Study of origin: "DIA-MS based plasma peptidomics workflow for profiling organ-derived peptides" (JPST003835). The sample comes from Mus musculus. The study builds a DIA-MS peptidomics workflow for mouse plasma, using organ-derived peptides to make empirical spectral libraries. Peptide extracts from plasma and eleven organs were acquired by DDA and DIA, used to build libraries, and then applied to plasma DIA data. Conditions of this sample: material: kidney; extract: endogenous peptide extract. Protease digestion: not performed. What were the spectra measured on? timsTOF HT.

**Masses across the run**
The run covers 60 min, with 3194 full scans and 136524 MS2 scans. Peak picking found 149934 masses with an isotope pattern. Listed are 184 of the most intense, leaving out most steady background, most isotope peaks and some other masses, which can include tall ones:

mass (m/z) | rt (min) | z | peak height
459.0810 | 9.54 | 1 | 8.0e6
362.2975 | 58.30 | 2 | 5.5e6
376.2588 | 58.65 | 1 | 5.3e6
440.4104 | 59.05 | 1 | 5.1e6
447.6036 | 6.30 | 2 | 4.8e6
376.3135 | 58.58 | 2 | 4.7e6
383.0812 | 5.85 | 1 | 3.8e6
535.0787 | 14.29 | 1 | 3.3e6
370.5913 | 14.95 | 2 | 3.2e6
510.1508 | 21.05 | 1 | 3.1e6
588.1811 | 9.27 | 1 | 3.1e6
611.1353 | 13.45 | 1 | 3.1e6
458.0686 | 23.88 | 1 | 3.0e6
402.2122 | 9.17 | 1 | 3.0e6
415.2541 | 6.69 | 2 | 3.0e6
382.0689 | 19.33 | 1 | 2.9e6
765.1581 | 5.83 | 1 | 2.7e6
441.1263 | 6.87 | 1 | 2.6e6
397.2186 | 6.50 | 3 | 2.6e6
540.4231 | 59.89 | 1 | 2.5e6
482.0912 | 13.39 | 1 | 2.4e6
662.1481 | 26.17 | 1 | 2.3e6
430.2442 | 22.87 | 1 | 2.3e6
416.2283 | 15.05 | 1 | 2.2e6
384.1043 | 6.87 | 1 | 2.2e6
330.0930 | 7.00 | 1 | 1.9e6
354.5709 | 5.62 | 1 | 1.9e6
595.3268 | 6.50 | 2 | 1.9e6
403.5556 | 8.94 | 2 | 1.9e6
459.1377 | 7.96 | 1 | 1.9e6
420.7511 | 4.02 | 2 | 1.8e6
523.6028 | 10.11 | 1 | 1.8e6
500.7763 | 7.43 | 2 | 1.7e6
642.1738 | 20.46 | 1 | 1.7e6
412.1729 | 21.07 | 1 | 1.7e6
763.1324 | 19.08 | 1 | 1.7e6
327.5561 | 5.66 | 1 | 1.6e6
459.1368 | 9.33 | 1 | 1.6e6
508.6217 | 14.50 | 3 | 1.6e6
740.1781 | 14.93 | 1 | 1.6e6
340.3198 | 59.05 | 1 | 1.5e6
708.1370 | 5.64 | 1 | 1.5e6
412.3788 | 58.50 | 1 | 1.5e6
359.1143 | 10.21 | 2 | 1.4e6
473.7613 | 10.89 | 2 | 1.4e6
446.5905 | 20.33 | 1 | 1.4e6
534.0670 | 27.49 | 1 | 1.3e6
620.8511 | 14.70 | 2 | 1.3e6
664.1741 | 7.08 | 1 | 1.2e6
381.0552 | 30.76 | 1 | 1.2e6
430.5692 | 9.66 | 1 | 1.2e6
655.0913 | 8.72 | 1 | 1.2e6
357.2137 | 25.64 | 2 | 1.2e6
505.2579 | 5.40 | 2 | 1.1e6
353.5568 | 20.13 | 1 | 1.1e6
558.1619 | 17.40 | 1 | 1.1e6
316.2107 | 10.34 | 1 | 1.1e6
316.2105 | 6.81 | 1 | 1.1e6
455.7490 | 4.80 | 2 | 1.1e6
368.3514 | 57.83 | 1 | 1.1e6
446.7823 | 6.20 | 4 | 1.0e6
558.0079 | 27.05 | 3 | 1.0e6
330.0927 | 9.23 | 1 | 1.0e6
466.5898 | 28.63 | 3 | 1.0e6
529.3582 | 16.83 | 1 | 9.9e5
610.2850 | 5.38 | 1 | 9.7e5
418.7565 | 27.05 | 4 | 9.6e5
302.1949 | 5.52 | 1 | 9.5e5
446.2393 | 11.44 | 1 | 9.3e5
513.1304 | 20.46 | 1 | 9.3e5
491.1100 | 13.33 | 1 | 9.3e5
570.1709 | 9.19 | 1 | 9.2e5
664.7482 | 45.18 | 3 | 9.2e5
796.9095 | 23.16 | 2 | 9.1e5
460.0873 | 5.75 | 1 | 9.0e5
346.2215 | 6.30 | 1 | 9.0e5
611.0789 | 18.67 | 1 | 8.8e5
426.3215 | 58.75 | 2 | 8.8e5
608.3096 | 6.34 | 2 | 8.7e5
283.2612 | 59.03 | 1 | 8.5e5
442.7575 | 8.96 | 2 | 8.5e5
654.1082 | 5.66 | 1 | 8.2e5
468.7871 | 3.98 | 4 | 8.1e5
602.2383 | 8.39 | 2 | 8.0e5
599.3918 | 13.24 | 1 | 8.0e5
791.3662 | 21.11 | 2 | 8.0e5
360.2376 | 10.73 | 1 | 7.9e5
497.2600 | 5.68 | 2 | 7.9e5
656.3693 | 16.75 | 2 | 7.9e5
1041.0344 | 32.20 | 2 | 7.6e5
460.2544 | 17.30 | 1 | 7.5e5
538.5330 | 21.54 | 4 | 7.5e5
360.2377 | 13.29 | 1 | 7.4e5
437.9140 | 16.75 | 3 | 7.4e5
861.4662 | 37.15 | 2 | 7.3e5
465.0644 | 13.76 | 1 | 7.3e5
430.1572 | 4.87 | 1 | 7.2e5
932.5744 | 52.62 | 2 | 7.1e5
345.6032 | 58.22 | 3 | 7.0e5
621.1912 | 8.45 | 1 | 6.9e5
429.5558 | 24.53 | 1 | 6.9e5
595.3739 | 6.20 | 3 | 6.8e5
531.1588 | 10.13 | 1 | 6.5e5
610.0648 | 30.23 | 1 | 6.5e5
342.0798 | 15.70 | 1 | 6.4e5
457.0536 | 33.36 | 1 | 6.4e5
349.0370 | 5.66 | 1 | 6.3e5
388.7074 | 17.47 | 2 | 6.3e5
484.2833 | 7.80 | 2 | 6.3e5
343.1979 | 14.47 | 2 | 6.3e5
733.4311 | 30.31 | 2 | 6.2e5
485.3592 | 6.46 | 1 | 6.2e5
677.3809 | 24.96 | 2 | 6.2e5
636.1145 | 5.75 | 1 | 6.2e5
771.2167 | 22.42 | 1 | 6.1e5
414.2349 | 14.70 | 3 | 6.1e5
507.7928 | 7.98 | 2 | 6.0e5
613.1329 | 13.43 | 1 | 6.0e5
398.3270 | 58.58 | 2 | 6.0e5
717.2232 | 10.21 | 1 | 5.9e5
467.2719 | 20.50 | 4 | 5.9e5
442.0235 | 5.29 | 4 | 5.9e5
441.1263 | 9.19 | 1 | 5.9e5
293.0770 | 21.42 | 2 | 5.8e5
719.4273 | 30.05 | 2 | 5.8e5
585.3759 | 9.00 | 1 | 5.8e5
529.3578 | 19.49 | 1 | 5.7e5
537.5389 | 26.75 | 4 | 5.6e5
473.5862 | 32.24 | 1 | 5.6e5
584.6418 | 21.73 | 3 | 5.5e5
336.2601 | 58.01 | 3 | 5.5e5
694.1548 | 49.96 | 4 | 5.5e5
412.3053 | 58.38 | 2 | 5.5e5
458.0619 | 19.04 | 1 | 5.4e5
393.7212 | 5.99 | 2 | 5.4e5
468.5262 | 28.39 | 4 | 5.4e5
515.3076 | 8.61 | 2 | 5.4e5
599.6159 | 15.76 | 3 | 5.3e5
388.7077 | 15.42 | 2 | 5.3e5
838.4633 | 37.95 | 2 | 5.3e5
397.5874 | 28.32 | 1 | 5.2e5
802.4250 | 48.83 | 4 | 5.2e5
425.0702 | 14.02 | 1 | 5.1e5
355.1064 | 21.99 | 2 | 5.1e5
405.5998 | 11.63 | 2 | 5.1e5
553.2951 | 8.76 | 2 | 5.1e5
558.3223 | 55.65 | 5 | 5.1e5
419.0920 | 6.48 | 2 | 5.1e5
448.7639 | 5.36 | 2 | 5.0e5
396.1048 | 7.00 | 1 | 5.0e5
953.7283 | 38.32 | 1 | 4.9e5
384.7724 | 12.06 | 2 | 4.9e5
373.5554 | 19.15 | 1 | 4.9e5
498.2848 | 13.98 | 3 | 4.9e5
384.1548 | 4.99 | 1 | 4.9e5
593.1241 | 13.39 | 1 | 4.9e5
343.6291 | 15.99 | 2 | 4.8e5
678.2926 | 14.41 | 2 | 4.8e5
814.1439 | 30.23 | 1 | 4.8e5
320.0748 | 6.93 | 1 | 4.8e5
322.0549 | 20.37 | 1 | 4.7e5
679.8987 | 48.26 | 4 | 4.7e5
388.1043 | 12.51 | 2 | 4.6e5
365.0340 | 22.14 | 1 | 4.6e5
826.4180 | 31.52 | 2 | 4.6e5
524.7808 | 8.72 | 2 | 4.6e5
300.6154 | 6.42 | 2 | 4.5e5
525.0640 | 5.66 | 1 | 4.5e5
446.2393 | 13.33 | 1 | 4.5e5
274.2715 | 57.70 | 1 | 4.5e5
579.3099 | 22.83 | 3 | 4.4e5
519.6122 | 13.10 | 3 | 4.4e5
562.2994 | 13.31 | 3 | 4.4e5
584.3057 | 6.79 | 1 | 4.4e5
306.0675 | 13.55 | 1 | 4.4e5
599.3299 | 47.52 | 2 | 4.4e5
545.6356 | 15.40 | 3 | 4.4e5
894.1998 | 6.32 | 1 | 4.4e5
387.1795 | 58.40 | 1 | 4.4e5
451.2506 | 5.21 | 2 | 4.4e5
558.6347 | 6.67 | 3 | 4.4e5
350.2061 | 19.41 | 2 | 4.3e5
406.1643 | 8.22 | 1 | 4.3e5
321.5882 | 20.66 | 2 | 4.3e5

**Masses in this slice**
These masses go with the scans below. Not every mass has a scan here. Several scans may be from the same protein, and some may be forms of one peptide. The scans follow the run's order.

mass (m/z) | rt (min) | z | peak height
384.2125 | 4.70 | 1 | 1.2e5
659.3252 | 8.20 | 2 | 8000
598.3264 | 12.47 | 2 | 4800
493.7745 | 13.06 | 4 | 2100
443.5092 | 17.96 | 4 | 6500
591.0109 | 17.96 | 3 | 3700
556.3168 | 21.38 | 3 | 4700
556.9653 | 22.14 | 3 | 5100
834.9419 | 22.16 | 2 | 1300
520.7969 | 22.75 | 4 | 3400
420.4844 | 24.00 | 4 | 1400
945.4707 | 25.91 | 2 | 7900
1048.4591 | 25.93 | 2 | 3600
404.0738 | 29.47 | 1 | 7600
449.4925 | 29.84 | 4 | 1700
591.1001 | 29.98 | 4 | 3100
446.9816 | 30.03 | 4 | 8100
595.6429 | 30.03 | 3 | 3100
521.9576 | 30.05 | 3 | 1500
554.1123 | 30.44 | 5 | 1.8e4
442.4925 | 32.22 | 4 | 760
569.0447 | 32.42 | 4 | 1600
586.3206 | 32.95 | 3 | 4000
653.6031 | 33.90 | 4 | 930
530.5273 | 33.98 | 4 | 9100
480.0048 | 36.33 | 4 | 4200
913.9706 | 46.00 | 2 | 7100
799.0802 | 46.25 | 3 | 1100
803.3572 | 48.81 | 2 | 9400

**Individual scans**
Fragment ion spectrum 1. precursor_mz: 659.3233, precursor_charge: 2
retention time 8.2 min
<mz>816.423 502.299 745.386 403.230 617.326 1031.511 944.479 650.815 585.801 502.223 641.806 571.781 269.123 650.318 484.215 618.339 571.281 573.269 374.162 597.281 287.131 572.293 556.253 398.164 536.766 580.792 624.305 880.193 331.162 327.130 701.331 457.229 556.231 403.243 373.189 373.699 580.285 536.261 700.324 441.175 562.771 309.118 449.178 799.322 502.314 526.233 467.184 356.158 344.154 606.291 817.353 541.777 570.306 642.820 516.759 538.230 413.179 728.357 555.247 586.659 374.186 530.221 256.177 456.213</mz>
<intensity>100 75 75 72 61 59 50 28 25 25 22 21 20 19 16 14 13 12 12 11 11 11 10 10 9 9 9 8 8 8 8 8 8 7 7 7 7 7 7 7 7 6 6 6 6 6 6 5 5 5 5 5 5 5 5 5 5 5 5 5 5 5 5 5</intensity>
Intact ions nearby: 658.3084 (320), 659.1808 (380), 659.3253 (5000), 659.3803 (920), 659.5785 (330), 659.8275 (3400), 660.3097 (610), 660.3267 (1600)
Peak assignments: 816.423 is y(7) | 502.299 is y(4) | 745.386 is y(6) | 403.230 is y(3) | 617.326 is y(5) | 1031.511 is y(9) | 944.479 is y(8) | 650.815 is prec-NH3++ | 585.801 is b(11)++ | 502.223 is b(5) | 571.781 is y(10)-NH3++ | 269.123 is b(3)-H2O | 650.318 is prec-H2O++ | 484.215 is b(5)-H2O | 571.281 is y(10)-H2O++ | 573.269 is b(6) | 374.162 is b(4) | 287.131 is b(3) | 536.766 is b(10)++ iso1 | 580.792 is y(10)++ iso1 | 701.331 is b(7) | 556.231 is b(6)-NH3 | 373.189 is y(6)++ | 580.285 is y(10)++ | 536.261 is b(10)++ | 799.322 is b(8)-NH3 | 356.158 is b(4)-H2O | 344.154 is int. QSQ | 728.357 is y(6)-NH3 | 555.247 is b(6)-H2O | 256.177 is int. VR
Ranked matches:
#1 ASQSQAQDVRVE (prob. 99%)
From: Isocitrate dehydrogenase [NAD] subunit, mitochondrial (Idh3b, Q91VA7)

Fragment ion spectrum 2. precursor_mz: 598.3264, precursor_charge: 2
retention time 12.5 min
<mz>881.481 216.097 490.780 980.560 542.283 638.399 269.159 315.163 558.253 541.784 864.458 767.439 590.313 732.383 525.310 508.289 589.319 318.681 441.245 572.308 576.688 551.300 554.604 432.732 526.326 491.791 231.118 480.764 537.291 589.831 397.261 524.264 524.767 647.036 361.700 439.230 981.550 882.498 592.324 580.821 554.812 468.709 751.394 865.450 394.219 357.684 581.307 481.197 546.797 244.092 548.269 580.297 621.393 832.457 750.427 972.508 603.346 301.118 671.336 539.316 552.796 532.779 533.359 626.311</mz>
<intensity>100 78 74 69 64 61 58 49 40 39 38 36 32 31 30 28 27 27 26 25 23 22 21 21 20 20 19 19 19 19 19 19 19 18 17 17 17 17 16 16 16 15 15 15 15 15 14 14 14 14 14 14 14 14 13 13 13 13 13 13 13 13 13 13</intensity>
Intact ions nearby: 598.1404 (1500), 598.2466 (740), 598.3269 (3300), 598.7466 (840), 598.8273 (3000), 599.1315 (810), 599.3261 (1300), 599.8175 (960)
Peak assignments: 881.481 is y(7) | 216.097 is b(2) | 490.780 is y(8)++ | 980.560 is y(8) | 638.399 is y(5) | 269.159 is y(2) | 315.163 is b(3) | 558.253 is b(5) | 864.458 is y(7)-NH3 | 767.439 is y(6) | 525.310 is y(4) | 508.289 is y(4)-NH3 | 589.319 is prec-H2O++ | 441.245 is y(7)++ | 432.732 is y(7)-NH3++ | 397.261 is y(3) | 524.264 is b(9)-NH3++ | 524.767 is b(9)-NH3++ iso1 | 554.812 is y(9)++ | 394.219 is int. QKH | 244.092 is int. NE | 750.427 is y(6)-NH3 | 671.336 is b(6) | 532.779 is b(9)++
Ranked matches:
#1 SQVNEIQKHI (prob. 99%)
From: Keratin, type I cytoskeletal 23 (Krt23, Q99PS0) (or a close relative), a common contaminant

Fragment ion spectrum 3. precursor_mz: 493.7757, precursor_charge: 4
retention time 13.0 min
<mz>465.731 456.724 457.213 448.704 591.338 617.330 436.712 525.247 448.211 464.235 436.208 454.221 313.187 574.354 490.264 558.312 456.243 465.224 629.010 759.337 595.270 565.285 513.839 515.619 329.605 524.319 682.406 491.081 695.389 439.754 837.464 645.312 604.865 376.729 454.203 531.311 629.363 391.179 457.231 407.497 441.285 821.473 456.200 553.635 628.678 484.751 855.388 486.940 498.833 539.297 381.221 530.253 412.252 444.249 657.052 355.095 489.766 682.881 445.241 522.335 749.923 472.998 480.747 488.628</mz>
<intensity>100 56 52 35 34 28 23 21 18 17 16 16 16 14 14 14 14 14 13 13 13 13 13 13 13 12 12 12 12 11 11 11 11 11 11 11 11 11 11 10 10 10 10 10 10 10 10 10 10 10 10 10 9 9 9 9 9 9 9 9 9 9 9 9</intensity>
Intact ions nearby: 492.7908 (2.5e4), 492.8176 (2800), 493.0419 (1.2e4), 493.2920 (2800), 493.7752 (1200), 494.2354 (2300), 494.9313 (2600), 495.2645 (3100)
Peak assignments: 591.338 is y(15)+++ | 558.312 is y(14)+++ | 515.619 is y(13)+++ | 645.312 is y(5) | 821.473 is b(8)-H2O
Ranked matches:
#1 AEVKSPKVKKTMFGKMY (prob. 90%)
From: AHNAK nucleoprotein (Ahnak, E9Q616)

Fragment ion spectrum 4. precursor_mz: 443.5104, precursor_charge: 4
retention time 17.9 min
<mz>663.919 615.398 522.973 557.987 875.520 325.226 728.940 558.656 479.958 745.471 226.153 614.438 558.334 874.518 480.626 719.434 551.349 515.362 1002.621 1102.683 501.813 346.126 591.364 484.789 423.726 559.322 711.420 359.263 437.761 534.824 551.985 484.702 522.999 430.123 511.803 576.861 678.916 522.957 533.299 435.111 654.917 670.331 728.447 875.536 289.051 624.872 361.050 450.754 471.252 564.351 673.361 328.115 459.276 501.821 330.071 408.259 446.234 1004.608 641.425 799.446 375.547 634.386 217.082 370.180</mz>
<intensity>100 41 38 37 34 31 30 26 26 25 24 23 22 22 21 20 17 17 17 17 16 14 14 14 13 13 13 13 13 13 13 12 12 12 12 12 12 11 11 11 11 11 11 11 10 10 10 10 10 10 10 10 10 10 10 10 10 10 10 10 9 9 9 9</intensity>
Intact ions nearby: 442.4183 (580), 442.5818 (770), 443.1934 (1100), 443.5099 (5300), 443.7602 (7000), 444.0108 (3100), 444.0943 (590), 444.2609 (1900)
Peak assignments: 663.919 is y(11)++ | 615.398 is y(10)++ | 557.987 is y(14)+++ | 325.226 is int. PKV | 745.471 is y(6) | 614.438 is y(5) | 874.518 is y(7) | 719.434 is y(12)-H2O++ | 551.349 is y(9)++ | 515.362 is y(4) | 1002.621 is y(8) | 501.813 is y(8)++ | 346.126 is int. SEE | 359.263 is y(3) | 437.761 is y(7)++ | 654.917 is y(11)-H2O++ | 670.331 is b(6) | 728.447 is y(12)++ | 328.115 is int. SEE-H2O
Ranked matches:
#1 VSEEPKVKEMVRVLK (prob. 99%)
From: Large ribosomal subunit protein uL10m (Mrpl10, Q3TBW2)

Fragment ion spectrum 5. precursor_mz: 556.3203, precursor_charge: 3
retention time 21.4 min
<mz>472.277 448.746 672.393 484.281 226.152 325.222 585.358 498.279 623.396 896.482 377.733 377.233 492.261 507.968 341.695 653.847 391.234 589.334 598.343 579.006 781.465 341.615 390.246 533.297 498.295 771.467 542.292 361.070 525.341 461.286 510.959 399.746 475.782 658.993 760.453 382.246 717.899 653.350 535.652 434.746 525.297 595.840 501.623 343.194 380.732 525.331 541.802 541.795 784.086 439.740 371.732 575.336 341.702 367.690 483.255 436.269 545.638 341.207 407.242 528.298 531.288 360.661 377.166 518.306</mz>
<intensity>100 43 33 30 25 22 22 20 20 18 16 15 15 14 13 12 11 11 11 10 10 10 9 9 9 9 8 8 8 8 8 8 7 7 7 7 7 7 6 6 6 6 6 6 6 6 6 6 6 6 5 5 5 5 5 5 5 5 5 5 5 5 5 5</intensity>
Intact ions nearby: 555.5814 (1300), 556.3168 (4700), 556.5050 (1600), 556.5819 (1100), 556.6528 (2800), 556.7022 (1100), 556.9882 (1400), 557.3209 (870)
Peak assignments: 472.277 is y(4) | 448.746 is b(9)++ | 672.393 is y(6) | 484.281 is y(9)-H2O++ | 325.222 is int. PKV | 585.358 is y(5) | 498.279 is b(10)++ | 896.482 is b(9) | 377.233 is y(7)-H2O++ | 341.695 is b(7)++ | 391.234 is b(8)++ | 589.334 is b(12)-H2O++ | 598.343 is b(12)++ | 781.465 is b(8) | 771.467 is y(7) | 542.292 is y(10)-NH3++ | 760.453 is b(15)++ | 382.246 is b(4) | 434.746 is y(8)-H2O++ | 541.795 is b(11)++ | 439.740 is b(9)-H2O++
Ranked matches:
#1 GPKVKGDVDVSLPKVE (prob. 99%)
From: AHNAK nucleoprotein (Ahnak, E9Q616)

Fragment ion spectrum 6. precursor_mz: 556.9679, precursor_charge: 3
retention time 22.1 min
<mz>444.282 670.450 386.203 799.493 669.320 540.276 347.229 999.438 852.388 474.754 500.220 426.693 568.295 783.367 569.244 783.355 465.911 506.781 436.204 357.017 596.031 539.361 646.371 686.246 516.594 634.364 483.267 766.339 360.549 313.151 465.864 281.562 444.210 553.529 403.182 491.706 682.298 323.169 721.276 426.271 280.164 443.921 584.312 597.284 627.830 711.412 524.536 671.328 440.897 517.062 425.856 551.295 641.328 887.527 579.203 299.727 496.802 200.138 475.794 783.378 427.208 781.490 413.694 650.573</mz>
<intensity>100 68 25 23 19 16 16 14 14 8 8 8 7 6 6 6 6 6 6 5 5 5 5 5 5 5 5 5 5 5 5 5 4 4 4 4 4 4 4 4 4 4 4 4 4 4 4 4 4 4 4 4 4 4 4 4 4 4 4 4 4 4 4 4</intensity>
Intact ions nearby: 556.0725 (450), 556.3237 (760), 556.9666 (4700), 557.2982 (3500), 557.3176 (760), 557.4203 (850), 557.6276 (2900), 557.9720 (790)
Peak assignments: 444.282 is y(4) | 670.450 is y(6) | 386.203 is b(3) | 799.493 is y(7) | 669.320 is b(6) | 540.276 is b(5) | 347.229 is y(3) | 999.438 is b(9) | 852.388 is b(8)-H2O | 500.220 is b(9)++ | 426.693 is b(8)-H2O++ | 783.367 is b(7) | 539.361 is y(5)-H2O | 766.339 is b(7)-NH3 | 444.210 is int. NSEI | 491.706 is b(9)-NH3++ | 426.271 is y(4)-H2O | 551.295 is prec-NH3+++ | 641.328 is a(6)
Ranked matches:
#1 KQEPGENSEILPSLK (prob. 99%)
From: Glutathione peroxidase 3 (Gpx3, P46412)

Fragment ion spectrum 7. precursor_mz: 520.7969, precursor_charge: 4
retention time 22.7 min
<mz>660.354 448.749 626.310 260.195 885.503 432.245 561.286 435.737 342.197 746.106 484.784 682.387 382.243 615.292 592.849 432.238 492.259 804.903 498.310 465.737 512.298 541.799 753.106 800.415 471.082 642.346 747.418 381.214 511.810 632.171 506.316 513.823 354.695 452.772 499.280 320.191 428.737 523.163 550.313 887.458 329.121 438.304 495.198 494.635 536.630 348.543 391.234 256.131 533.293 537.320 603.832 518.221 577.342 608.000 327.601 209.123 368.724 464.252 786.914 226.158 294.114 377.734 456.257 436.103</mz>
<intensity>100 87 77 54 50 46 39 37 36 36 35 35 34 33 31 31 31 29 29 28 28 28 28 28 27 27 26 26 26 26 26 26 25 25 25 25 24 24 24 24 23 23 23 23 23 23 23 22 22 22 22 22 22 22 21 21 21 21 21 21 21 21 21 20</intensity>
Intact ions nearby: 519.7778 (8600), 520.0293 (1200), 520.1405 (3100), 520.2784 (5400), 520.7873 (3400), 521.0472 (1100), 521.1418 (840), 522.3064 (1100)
Relative to scan 5, this peptide measures about 413.22 Da heavier. The peaks in common include that scan's b(4), b(8)++, b(9)++ and b(11)++. Shifted by that mass: that scan's y(4) to 885.503 (y(8) here).
Peak assignments: 660.354 is y(6) | 448.749 is b(9)++ | 626.310 is int. PKVEGD | 260.195 is y(2) | 885.503 is y(8) | 432.245 is y(4) | 561.286 is y(5) | 682.387 is b(7) | 382.243 is b(4) | 592.849 is y(11)++ | 541.799 is b(11)++ | 642.346 is y(6)-H2O | 550.313 is b(16)+++ | 438.304 is int. LPKV | 391.234 is b(8)++
Ranked matches:
#1 GPKVKGDVDVSLPKVEGDLK (prob. 99%)
From: AHNAK nucleoprotein (Ahnak, E9Q616)

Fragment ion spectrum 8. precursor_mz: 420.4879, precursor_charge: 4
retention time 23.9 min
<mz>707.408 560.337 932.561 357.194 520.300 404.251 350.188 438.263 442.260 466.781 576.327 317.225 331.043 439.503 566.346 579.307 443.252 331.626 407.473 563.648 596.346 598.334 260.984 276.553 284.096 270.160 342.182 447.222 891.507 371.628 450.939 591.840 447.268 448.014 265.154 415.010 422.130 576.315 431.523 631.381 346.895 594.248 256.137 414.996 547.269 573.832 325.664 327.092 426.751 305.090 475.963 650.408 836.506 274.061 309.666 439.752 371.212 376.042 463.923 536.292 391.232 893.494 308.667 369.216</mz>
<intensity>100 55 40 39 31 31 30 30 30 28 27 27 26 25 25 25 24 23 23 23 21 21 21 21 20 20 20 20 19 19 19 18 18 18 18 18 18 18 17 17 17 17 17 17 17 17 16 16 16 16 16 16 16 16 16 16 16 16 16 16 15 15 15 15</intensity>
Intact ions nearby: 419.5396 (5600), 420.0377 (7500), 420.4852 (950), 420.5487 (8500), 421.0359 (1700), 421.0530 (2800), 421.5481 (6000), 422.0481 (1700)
Peak assignments: 707.408 is y(7) | 560.337 is y(6) | 932.561 is y(9) | 357.194 is b(3) | 404.251 is y(4) | 466.781 is y(9)++ | 596.346 is y(11)++ | 308.667 is b(5)++
Ranked matches:
#1 MPKMKMPKFGVSGIK (prob. 99%)
From: AHNAK nucleoprotein (Ahnak, E9Q616)

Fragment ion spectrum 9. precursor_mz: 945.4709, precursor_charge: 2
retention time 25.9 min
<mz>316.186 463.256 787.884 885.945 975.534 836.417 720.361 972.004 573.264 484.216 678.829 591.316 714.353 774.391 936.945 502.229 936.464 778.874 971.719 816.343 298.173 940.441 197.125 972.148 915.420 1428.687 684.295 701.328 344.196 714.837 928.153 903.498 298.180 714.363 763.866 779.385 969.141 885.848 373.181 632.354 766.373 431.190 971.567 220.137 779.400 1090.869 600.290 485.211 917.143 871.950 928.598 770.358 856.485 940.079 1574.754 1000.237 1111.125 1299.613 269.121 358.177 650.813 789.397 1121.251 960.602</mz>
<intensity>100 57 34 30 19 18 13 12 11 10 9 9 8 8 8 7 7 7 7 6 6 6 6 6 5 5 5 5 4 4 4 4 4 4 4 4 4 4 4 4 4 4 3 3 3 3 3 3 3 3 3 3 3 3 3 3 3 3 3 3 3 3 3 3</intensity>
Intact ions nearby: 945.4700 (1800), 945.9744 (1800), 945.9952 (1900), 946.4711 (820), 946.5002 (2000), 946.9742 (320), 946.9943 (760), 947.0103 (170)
Compared with scan 1, this peptide measures about 572.30 Da heavier. Recurring here: that scan's b(5), b(6) and b(7). Moved by the same mass: scan 1's y(3) to 975.534 (y(9) here).
Peak assignments: 316.186 is y(3) | 463.256 is y(4) | 787.884 is b(15)++ | 885.945 is b(17)++ | 975.534 is y(9) | 836.417 is b(16)++ | 720.361 is y(7) | 573.264 is b(6) | 484.216 is b(5)-H2O | 678.829 is b(13)++ | 591.316 is y(6) | 714.353 is b(14)++ | 936.945 is prec-NH3++ | 502.229 is b(5) | 936.464 is prec-H2O++ | 778.874 is b(15)-H2O++ | 816.343 is b(8) | 298.173 is y(3)-H2O | 915.420 is b(9) | 684.295 is b(7)-NH3 | 701.328 is b(7) | 344.196 is int. FPV | 431.190 is int. SQSQ | 1574.754 is b(15) | 1299.613 is b(12) | 269.121 is b(3)-H2O
Ranked matches:
#1 ASQSQAQDVRVEGAFPVT (prob. 99%)
From: Isocitrate dehydrogenase [NAD] subunit, mitochondrial (Idh3b, Q91VA7)

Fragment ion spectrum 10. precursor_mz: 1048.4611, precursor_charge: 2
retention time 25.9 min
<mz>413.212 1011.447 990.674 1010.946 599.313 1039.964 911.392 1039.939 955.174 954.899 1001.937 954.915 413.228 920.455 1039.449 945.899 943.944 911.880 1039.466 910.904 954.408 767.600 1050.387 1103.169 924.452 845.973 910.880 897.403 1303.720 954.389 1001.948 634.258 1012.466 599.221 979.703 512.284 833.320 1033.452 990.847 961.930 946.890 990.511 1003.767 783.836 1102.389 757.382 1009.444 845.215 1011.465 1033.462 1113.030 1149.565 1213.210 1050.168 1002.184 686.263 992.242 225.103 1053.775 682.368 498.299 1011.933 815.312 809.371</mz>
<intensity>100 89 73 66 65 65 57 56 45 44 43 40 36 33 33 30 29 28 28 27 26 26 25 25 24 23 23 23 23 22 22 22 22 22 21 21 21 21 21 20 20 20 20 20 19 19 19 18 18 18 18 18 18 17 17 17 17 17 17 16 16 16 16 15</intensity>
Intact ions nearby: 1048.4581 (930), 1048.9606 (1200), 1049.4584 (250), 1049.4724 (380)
Peak assignments: 413.212 is y(4) | 1011.447 is b(18)++ iso1 | 1010.946 is b(18)++ | 599.313 is y(6) | 1039.939 is prec-NH3++ | 1001.937 is b(18)-H2O++ | 954.915 is b(17)++ iso1 | 920.455 is y(9) | 1039.449 is prec-H2O++ | 945.899 is b(17)-NH3++ | 954.408 is b(17)++ | 910.880 is b(16)++ | 599.221 is b(5) | 512.284 is y(5) | 833.320 is b(7) | 961.930 is y(18)++ | 757.382 is y(8) | 1149.565 is y(11) | 686.263 is b(6) | 815.312 is b(7)-H2O | 809.371 is y(15)-NH3++
Ranked matches:
#1 [+42.0106]-MNSSHSFNQTYSASVHSLG (prob. 99%)
From: Keratin, type I cytoskeletal 23 (Krt23, Q99PS0) (or a close relative), a common contaminant

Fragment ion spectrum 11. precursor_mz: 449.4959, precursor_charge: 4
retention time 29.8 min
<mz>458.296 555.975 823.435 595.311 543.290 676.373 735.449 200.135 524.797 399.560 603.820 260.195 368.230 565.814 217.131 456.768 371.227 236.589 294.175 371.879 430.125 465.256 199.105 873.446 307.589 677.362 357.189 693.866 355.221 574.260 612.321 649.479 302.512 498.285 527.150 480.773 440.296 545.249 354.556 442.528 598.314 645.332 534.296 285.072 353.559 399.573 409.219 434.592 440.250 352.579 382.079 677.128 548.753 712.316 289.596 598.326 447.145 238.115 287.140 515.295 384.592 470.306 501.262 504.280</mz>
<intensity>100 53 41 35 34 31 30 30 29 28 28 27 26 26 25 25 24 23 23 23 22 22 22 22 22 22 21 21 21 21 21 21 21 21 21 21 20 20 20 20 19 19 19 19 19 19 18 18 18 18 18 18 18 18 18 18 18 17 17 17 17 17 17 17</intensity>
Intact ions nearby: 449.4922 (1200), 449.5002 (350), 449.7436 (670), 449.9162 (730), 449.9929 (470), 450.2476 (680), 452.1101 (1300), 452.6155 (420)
Peak assignments: 458.296 is y(4) | 823.435 is y(7) | 595.311 is b(10)-NH3++ | 676.373 is y(6) | 524.797 is y(9)++ | 603.820 is b(10)++ | 260.195 is y(2) | 357.189 is b(3) | 598.326 is b(5)-H2O
Ranked matches:
#1 MPKMKMPKFSMPTLK (prob. 99%)
From: AHNAK nucleoprotein (Ahnak, E9Q616)

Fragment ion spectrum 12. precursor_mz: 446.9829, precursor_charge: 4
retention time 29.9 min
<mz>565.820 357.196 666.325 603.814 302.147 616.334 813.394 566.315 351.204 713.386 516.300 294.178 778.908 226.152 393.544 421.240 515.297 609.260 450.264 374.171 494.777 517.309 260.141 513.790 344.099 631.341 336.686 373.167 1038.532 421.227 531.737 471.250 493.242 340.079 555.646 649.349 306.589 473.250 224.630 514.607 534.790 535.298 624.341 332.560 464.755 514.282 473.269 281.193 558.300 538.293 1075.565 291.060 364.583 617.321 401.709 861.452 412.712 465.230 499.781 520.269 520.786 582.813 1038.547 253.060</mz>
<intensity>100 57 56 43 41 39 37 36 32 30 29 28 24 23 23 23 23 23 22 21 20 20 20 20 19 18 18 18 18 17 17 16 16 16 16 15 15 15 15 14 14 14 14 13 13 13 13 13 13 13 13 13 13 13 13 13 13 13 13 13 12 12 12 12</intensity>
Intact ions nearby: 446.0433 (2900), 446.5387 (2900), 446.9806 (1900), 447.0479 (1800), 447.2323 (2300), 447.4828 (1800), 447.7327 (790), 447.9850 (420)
Peak assignments: 357.196 is b(3) | 666.325 is y(6) | 603.814 is b(10)++ | 616.334 is b(5) | 813.394 is y(7) | 351.204 is y(3) | 713.386 is int. PKMKMP | 294.178 is y(2) | 778.908 is y(13)++ | 471.250 is y(8)++ | 649.349 is y(11)++ | 224.630 is y(4)++ | 1038.547 is y(9)
Ranked matches:
#1 MPKMKMPKFSMPGFK (prob. 99%)
From: AHNAK nucleoprotein (Ahnak, E9Q616)

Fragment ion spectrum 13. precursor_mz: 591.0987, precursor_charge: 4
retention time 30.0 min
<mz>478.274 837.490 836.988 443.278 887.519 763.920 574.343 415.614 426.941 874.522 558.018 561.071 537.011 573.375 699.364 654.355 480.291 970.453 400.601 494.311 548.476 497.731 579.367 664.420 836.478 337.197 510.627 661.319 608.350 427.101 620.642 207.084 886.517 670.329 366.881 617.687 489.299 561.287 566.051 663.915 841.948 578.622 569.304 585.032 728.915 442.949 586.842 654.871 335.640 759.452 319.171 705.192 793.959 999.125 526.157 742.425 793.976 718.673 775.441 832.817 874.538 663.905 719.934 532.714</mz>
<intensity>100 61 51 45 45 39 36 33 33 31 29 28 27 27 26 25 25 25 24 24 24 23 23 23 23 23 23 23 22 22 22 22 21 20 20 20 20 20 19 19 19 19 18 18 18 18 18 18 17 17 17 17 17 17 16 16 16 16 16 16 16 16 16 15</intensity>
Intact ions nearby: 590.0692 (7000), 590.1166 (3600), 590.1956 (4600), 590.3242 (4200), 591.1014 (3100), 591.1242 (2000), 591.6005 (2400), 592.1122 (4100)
Peak assignments: 478.274 is b(4) | 574.343 is b(5)-NH3 | 874.522 is y(7) | 664.420 is y(11)++ iso1 | 836.478 is y(14)++ | 337.197 is a(3) | 663.915 is y(11)++ | 442.949 is y(11)+++ | 586.842 is prec-NH3++++ | 759.452 is b(7)-H2O | 719.934 is y(12)-NH3++
Ranked matches:
#1 HNLLLVSEEPKVKEMVRVLK (prob. 60%)
From: Large ribosomal subunit protein uL10m (Mrpl10, Q3TBW2), if the peptide is right

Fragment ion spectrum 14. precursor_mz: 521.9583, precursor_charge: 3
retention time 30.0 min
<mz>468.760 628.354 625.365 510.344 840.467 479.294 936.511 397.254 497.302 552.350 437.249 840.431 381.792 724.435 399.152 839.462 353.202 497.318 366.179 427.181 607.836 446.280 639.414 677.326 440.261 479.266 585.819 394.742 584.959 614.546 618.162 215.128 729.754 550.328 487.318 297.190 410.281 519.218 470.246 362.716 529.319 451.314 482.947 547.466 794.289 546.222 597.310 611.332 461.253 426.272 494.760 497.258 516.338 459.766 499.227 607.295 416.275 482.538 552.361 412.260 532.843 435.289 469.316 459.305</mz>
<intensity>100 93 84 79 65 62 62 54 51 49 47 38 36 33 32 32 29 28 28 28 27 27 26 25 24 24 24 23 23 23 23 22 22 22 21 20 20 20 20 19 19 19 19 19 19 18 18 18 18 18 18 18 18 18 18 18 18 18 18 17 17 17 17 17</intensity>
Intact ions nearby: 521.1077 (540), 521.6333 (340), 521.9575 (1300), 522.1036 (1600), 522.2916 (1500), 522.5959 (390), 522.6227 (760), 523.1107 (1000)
Peak assignments: 468.760 is y(8)++ | 628.354 is b(6) | 625.365 is y(5) | 510.344 is y(4) | 479.294 is b(5)-H2O | 936.511 is y(8) | 397.254 is y(3) | 497.302 is b(5) | 840.431 is b(8) | 724.435 is y(6) | 839.462 is y(7) | 366.179 is int. DLH | 427.181 is int. PDVD | 677.326 is int. PDVDLH | 297.190 is b(3) | 410.281 is b(4) | 470.246 is b(9)++ | 362.716 is y(6)++ | 611.332 is b(6)-NH3 | 461.253 is b(9)-H2O++ | 426.272 is int. PKIS | 469.316 is a(5)
Ranked matches:
#1 APKISMPDVDLHLK (prob. 99%)
From: AHNAK nucleoprotein (Ahnak, E9Q616)

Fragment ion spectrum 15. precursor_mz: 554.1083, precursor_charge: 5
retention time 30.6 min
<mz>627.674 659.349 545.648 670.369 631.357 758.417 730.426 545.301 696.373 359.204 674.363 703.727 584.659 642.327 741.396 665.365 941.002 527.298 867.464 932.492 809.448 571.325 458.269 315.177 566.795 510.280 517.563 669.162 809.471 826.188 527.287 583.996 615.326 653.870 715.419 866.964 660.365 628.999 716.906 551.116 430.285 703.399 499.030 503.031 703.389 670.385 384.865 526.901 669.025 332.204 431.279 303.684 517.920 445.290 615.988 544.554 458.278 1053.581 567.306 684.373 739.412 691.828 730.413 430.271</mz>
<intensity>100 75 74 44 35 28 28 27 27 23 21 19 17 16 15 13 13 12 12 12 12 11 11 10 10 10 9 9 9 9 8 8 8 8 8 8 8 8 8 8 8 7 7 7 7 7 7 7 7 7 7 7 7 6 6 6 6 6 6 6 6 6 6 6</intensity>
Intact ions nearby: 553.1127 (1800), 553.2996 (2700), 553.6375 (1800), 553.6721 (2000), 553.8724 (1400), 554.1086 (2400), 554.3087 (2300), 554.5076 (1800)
Peak assignments: 627.674 is y(16)+++ | 659.349 is b(6) | 545.648 is y(14)+++ | 670.369 is y(17)+++ | 631.357 is a(6) | 758.417 is b(7) | 730.426 is a(7) | 545.301 is b(5) | 696.373 is y(12)-NH3++ | 359.204 is b(3) | 642.327 is b(6)-NH3 | 741.396 is y(19)+++ | 941.002 is y(16)++ | 527.298 is b(5)-H2O | 867.464 is y(15)-NH3++ iso1 | 932.492 is y(16)-NH3++ | 809.448 is y(14)-NH3++ | 571.325 is y(10)-NH3++ | 458.269 is b(4) | 315.177 is y(3)-NH3 | 566.795 is b(10)++ | 583.996 is y(15)+++ | 715.419 is y(7) | 866.964 is y(15)-NH3++ | 703.389 is y(18)+++ | 332.204 is y(3) | 445.290 is y(4)
Ranked matches:
#1 RTTVSNVKMDILSYMRRQAALSAR-[-0.9840] (prob. 90%)
From: Glutathione peroxidase 3 (Gpx3, P46412)

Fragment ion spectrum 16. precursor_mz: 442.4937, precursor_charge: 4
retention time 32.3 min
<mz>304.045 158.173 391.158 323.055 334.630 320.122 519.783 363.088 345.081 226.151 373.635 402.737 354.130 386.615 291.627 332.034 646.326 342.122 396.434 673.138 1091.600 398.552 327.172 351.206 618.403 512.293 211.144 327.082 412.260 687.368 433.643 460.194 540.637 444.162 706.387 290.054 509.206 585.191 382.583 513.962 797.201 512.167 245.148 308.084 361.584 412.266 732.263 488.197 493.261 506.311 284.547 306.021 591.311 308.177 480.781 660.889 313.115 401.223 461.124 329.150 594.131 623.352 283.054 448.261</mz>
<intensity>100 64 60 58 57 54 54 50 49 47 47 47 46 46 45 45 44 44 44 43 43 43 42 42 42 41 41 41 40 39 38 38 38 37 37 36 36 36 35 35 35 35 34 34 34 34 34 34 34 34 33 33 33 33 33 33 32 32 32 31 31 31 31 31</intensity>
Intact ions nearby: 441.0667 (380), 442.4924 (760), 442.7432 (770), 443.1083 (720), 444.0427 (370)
Peak assignments: 519.783 is y(9)++ | 351.206 is y(3) | 448.261 is y(4)
Ranked matches:
#1 MPKIKMPKFSMPGFK (prob. 60%)
From: AHNAK nucleoprotein (Ahnak, E9Q616), if the peptide is right

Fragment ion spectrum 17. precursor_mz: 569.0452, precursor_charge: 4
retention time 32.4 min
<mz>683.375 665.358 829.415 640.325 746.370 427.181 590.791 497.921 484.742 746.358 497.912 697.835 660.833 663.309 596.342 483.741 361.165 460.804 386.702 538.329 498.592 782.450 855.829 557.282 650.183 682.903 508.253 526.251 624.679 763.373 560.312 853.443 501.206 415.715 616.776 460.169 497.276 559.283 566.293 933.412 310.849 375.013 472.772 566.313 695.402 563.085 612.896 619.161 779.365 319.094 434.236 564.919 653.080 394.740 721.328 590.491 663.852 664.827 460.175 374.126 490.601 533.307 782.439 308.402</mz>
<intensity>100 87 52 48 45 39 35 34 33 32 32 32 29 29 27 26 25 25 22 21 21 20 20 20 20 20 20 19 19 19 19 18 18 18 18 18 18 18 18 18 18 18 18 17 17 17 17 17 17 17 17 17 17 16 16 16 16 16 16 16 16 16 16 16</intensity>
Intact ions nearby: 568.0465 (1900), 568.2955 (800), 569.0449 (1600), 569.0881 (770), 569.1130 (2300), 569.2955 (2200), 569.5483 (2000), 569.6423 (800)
Peak assignments: 683.375 is b(7) | 665.358 is b(7)-H2O | 829.415 is y(7) | 640.325 is y(11)++ | 746.370 is y(13)++ | 427.181 is int. PDVD | 590.791 is y(10)++ | 497.912 is y(13)+++ | 697.835 is y(12)++ | 663.309 is int. PDVDVH | 596.342 is b(6) | 483.741 is y(8)++ | 386.702 is y(6)++ | 526.251 is int. PDVDV | 560.312 is y(4) | 497.276 is b(5) | 782.439 is b(8)
Ranked matches:
#1 GPKVDVSVPDVDVHGPDWNLK (prob. 99%)
From: AHNAK nucleoprotein (Ahnak, E9Q616)

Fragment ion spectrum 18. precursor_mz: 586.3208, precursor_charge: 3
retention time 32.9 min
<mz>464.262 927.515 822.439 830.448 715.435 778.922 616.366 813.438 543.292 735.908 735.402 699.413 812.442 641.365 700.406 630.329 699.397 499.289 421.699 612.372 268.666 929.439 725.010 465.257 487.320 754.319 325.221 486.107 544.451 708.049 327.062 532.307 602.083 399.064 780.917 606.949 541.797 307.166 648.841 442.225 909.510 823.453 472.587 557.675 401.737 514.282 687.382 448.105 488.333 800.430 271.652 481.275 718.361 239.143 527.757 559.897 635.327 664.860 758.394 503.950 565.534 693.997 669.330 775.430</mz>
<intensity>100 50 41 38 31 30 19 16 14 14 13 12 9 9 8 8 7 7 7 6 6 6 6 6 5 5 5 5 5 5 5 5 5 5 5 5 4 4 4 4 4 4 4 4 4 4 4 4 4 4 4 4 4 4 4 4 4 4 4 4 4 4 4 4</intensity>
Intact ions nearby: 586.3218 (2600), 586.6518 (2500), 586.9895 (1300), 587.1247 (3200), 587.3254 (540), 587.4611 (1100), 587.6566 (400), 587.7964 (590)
Peak assignments: 464.262 is y(8)++ | 822.439 is y(15)++ | 830.448 is b(8) | 715.435 is y(6) | 778.922 is y(14)++ | 616.366 is y(5) | 813.438 is y(7)-NH3 | 735.908 is y(13)++ iso1 | 735.402 is y(13)++ | 812.442 is b(8)-H2O | 699.397 is b(7) | 612.372 is b(6) | 487.320 is y(4) | 325.221 is int. PKV | 909.510 is y(8)-H2O
Ranked matches:
#1 ISSPKVSMPDVELNLK (prob. 99%)
From: AHNAK nucleoprotein (Ahnak, E9Q616)

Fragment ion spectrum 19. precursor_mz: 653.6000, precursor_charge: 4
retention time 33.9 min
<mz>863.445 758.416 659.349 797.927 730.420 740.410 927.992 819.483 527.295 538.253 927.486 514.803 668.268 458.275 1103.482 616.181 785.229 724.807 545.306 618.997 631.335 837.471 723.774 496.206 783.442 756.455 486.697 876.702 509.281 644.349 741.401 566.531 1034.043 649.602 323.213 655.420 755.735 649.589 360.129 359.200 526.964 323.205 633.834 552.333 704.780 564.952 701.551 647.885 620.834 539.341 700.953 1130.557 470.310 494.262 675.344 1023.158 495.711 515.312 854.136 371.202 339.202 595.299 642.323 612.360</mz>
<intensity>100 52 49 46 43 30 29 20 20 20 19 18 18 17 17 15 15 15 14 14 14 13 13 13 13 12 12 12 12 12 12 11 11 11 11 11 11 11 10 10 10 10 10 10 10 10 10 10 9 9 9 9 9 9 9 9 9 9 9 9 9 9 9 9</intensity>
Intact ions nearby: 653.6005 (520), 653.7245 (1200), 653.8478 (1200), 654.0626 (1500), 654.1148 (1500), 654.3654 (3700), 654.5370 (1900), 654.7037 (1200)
Relative to scan 15, this peptide measures about 155.13 Da lighter. Shared peaks include scan 15's b(3), b(4), b(5), b(6) and b(7). Moved by the same mass, divided by the ion's charge: that scan's y(16)++ to 863.445 (y(15)++ here).
Peak assignments: 863.445 is y(15)++ | 758.416 is b(7) | 659.349 is b(6) | 797.927 is y(14)++ | 730.420 is a(7) | 740.410 is y(13)++ | 927.992 is y(16)++ iso1 | 527.295 is b(5)-H2O | 927.486 is y(16)++ | 458.275 is b(4) | 545.306 is b(5) | 509.281 is b(9)++ | 741.401 is b(7)-NH3 | 1034.043 is y(18)++ | 359.200 is b(3) | 675.344 is y(12)-NH3++ | 371.202 is b(7)-NH3++ | 642.323 is b(6)-NH3
Ranked matches:
#1 RTTVSNVKMDILSYMRRQAALSA (prob. 90%)
From: Glutathione peroxidase 3 (Gpx3, P46412)

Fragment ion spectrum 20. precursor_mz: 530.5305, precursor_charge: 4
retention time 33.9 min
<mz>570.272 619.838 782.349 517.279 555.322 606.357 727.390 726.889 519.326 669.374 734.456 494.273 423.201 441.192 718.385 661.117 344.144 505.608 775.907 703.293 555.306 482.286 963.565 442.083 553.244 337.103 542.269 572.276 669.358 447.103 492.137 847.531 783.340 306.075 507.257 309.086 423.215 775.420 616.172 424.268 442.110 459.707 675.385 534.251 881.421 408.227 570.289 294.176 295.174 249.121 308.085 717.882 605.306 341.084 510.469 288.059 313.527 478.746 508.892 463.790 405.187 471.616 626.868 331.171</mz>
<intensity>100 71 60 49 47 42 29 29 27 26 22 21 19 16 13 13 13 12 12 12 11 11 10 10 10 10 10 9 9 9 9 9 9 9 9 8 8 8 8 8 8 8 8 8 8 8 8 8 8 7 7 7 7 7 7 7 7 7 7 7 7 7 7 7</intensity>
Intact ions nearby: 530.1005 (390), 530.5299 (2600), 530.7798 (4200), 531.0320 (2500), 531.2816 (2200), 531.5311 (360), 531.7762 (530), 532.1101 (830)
Peak assignments: 570.272 is b(4) | 619.838 is y(10)++ | 782.349 is b(6) | 517.279 is y(13)+++ | 555.322 is y(9)++ | 606.357 is y(5) | 727.390 is y(12)++ iso1 | 726.889 is y(12)++ | 519.326 is y(4) | 669.374 is y(11)++ | 734.456 is y(6) | 423.201 is b(3) | 441.192 is int. PDVE | 718.385 is y(12)-NH3++ | 344.144 is int. DVE | 703.293 is int. PDVEFD | 553.244 is b(4)-NH3 | 847.531 is y(7) | 775.420 is y(13)++ | 424.268 is y(7)++ | 534.251 is b(13)+++ | 881.421 is b(7) | 294.176 is y(2) | 295.174 is y(5)-NH3++ | 717.882 is y(12)-H2O++ | 405.187 is b(3)-H2O
Ranked matches:
#1 KMYFPDVEFDIKSPKFK (prob. 99%)
From: AHNAK nucleoprotein (Ahnak, E9Q616)

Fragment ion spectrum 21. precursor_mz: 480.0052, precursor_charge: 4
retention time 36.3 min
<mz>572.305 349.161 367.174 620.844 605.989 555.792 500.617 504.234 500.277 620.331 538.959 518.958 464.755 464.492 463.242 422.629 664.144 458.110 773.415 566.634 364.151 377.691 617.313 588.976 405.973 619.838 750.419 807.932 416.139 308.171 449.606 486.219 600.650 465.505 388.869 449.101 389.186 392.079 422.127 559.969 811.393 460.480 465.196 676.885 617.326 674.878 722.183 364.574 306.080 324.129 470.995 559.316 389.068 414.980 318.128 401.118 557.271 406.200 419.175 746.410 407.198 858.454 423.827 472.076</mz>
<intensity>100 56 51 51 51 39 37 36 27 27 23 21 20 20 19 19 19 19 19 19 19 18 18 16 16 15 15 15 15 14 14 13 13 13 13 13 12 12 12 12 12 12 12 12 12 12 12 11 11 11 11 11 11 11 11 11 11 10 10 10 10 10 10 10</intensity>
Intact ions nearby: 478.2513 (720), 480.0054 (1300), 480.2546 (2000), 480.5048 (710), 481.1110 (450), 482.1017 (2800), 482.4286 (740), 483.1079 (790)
Peak assignments: 572.305 is y(16)+++ | 349.161 is y(4)-H2O | 367.174 is y(4) | 605.989 is y(17)+++ | 555.792 is y(11)++ | 500.617 is y(14)+++ iso1 | 504.234 is y(5) | 500.277 is y(14)+++ | 364.151 is int. TDF | 377.691 is y(7)++ | 617.313 is y(6) | 619.838 is y(12)++ | 308.171 is int. IGH | 811.393 is y(8) | 465.196 is int. TTDF | 318.128 is int. TTD | 406.200 is y(8)++ | 419.175 is b(4)
Ranked matches:
#1 TTTDFIKSVIGHLHPHGG (prob. 99%)
From: Isocitrate dehydrogenase [NAD] subunit, mitochondrial (Idh3b, Q91VA7)

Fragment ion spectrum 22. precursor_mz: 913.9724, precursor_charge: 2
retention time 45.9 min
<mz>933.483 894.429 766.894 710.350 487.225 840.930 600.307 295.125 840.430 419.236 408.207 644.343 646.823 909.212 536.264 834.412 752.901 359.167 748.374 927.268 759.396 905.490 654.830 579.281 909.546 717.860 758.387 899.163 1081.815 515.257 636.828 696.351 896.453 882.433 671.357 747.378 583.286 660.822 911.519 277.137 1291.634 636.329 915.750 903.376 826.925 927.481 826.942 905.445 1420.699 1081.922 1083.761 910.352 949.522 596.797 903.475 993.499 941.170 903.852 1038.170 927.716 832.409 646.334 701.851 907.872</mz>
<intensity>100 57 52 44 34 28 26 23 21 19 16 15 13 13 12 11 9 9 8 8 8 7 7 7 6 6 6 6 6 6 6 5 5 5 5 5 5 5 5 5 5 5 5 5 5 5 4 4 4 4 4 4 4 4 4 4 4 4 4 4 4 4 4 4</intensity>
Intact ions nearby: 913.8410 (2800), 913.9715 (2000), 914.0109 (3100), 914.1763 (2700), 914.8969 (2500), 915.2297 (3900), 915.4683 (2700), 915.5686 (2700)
Peak assignments: 933.483 is b(9) | 894.429 is y(7) | 766.894 is b(14)++ | 710.350 is b(13)++ | 487.225 is int. PNFQ | 840.930 is b(15)++ iso1 | 600.307 is int. PNFQL | 295.125 is y(2) | 840.430 is b(15)++ | 419.236 is b(3) | 408.207 is y(3) | 536.264 is y(4) | 834.412 is b(8) | 359.167 is int. PNF | 905.490 is a(9) | 758.387 is b(14)-NH3++ | 515.257 is int. PGGGFV | 747.378 is int. PNFQLF | 1291.634 is b(12) | 905.445 is prec-NH3++ | 993.499 is y(8) | 832.409 is y(15)++ | 646.334 is b(12)++ | 701.851 is b(13)-NH3++
Ranked matches:
#1 YVRPGGGFVPNFQLFE (prob. 90%)
From: Glutathione peroxidase 3 (Gpx3, P46412)

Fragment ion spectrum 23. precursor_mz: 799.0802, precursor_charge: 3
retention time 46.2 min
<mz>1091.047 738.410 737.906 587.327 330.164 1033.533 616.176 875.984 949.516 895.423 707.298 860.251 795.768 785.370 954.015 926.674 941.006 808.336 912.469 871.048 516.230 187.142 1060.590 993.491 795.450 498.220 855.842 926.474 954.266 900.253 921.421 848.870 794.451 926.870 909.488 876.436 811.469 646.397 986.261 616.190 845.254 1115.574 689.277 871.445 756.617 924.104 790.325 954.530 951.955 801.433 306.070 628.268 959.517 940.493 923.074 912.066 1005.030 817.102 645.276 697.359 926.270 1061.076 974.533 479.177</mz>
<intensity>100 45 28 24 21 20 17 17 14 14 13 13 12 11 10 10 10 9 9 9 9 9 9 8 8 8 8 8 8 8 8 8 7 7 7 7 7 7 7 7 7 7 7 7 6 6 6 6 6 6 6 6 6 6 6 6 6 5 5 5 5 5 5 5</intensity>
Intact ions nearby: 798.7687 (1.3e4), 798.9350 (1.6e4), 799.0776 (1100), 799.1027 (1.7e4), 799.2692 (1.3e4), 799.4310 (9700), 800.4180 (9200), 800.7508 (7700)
Peak assignments: 1091.047 is y(18)++ | 738.410 is y(12)++ iso1 | 737.906 is y(12)++ | 330.164 is b(3) | 1033.533 is y(17)++ | 875.984 is y(14)++ | 808.336 is b(7) | 516.230 is b(5) | 187.142 is a(2) | 993.491 is b(17)-H2O++ | 498.220 is b(5)-H2O | 921.421 is b(8) | 794.451 is y(13)++ | 811.469 is y(7) | 1115.574 is b(19)++ | 790.325 is b(7)-H2O | 940.493 is y(15)++ | 1005.030 is y(16)++ | 645.276 is b(6) | 974.533 is y(8) | 479.177 is int. GEEY
Ranked matches:
#1 TIDGEEYIPFKQYAGKYILF (prob. 99%)
From: Glutathione peroxidase 3 (Gpx3, P46412)

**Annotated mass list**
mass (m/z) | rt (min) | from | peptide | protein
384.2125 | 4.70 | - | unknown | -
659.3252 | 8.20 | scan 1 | ASQSQAQDVRVE | Idh3b
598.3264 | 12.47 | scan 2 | SQVNEIQKHI | Krt23 (or a close relative), a contaminant
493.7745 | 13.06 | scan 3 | AEVKSPKVKKTMFGKMY | Ahnak
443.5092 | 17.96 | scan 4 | VSEEPKVKEMVRVLK | Mrpl10
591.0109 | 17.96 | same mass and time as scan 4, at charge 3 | VSEEPKVKEMVRVLK | Mrpl10
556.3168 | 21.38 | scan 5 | GPKVKGDVDVSLPKVE | Ahnak
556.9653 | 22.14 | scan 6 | KQEPGENSEILPSLK | Gpx3
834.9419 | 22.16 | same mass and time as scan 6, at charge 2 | KQEPGENSEILPSLK | Gpx3
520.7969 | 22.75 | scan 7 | GPKVKGDVDVSLPKVEGDLK | Ahnak
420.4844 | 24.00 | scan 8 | MPKMKMPKFGVSGIK | Ahnak
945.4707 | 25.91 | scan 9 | ASQSQAQDVRVEGAFPVT | Idh3b
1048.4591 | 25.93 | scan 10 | [+42.0106]-MNSSHSFNQTYSASVHSLG | Krt23 (or a close relative), a contaminant
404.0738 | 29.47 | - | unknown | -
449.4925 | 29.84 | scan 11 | MPKMKMPKFSMPTLK | Ahnak
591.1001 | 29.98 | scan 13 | HNLLLVSEEPKVKEMVRVLK (uncertain) | Mrpl10, if the peptide is right
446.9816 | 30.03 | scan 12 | MPKMKMPKFSMPGFK | Ahnak
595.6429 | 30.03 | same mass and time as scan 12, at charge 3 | MPKMKMPKFSMPGFK | Ahnak
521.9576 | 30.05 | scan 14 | APKISMPDVDLHLK | Ahnak
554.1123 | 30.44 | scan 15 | RTTVSNVKMDILSYMRRQAALSAR-[-0.9840] | Gpx3
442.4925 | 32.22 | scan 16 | MPKIKMPKFSMPGFK (uncertain) | Ahnak, if the peptide is right
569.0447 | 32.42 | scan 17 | GPKVDVSVPDVDVHGPDWNLK | Ahnak
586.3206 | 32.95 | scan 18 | ISSPKVSMPDVELNLK | Ahnak
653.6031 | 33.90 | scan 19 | RTTVSNVKMDILSYMRRQAALSA | Gpx3
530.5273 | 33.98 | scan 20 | KMYFPDVEFDIKSPKFK | Ahnak
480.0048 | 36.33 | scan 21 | TTTDFIKSVIGHLHPHGG | Idh3b
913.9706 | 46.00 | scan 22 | YVRPGGGFVPNFQLFE | Gpx3
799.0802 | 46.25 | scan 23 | TIDGEEYIPFKQYAGKYILF | Gpx3
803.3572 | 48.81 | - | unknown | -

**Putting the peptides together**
- Scans 1, 9 and 21: 3 peptides of Isocitrate dehydrogenase [NAD] subunit, mitochondrial (Idh3b, Q91VA7). These scans cover residues 34-51 and 367-384 of its 384 residues.
- Scans 2 and 10: 2 peptides of Keratin, type I cytoskeletal 23 (Krt23, Q99PS0), a common contaminant. These scans cover residues 1-19 and 413-422 of its 422 residues.
- Scans 3, 5, 7, 8, 11, 12, 14, 17, 18 and 20: 10 peptides of AHNAK nucleoprotein (Ahnak, E9Q616). These scans cover residues 814-827, 976-996, 1125-1139, 1253-1267, 1329-1348, 3138-3153, 3202-3216 and 4853-4883 of its 5656 residues. Scan 16 may belong here too.
- Scans 6, 15, 19, 22 and 23: 5 peptides of Glutathione peroxidase 3 (Gpx3, P46412). These scans cover residues 47-66, 106-136 and 201-224 of its 226 residues.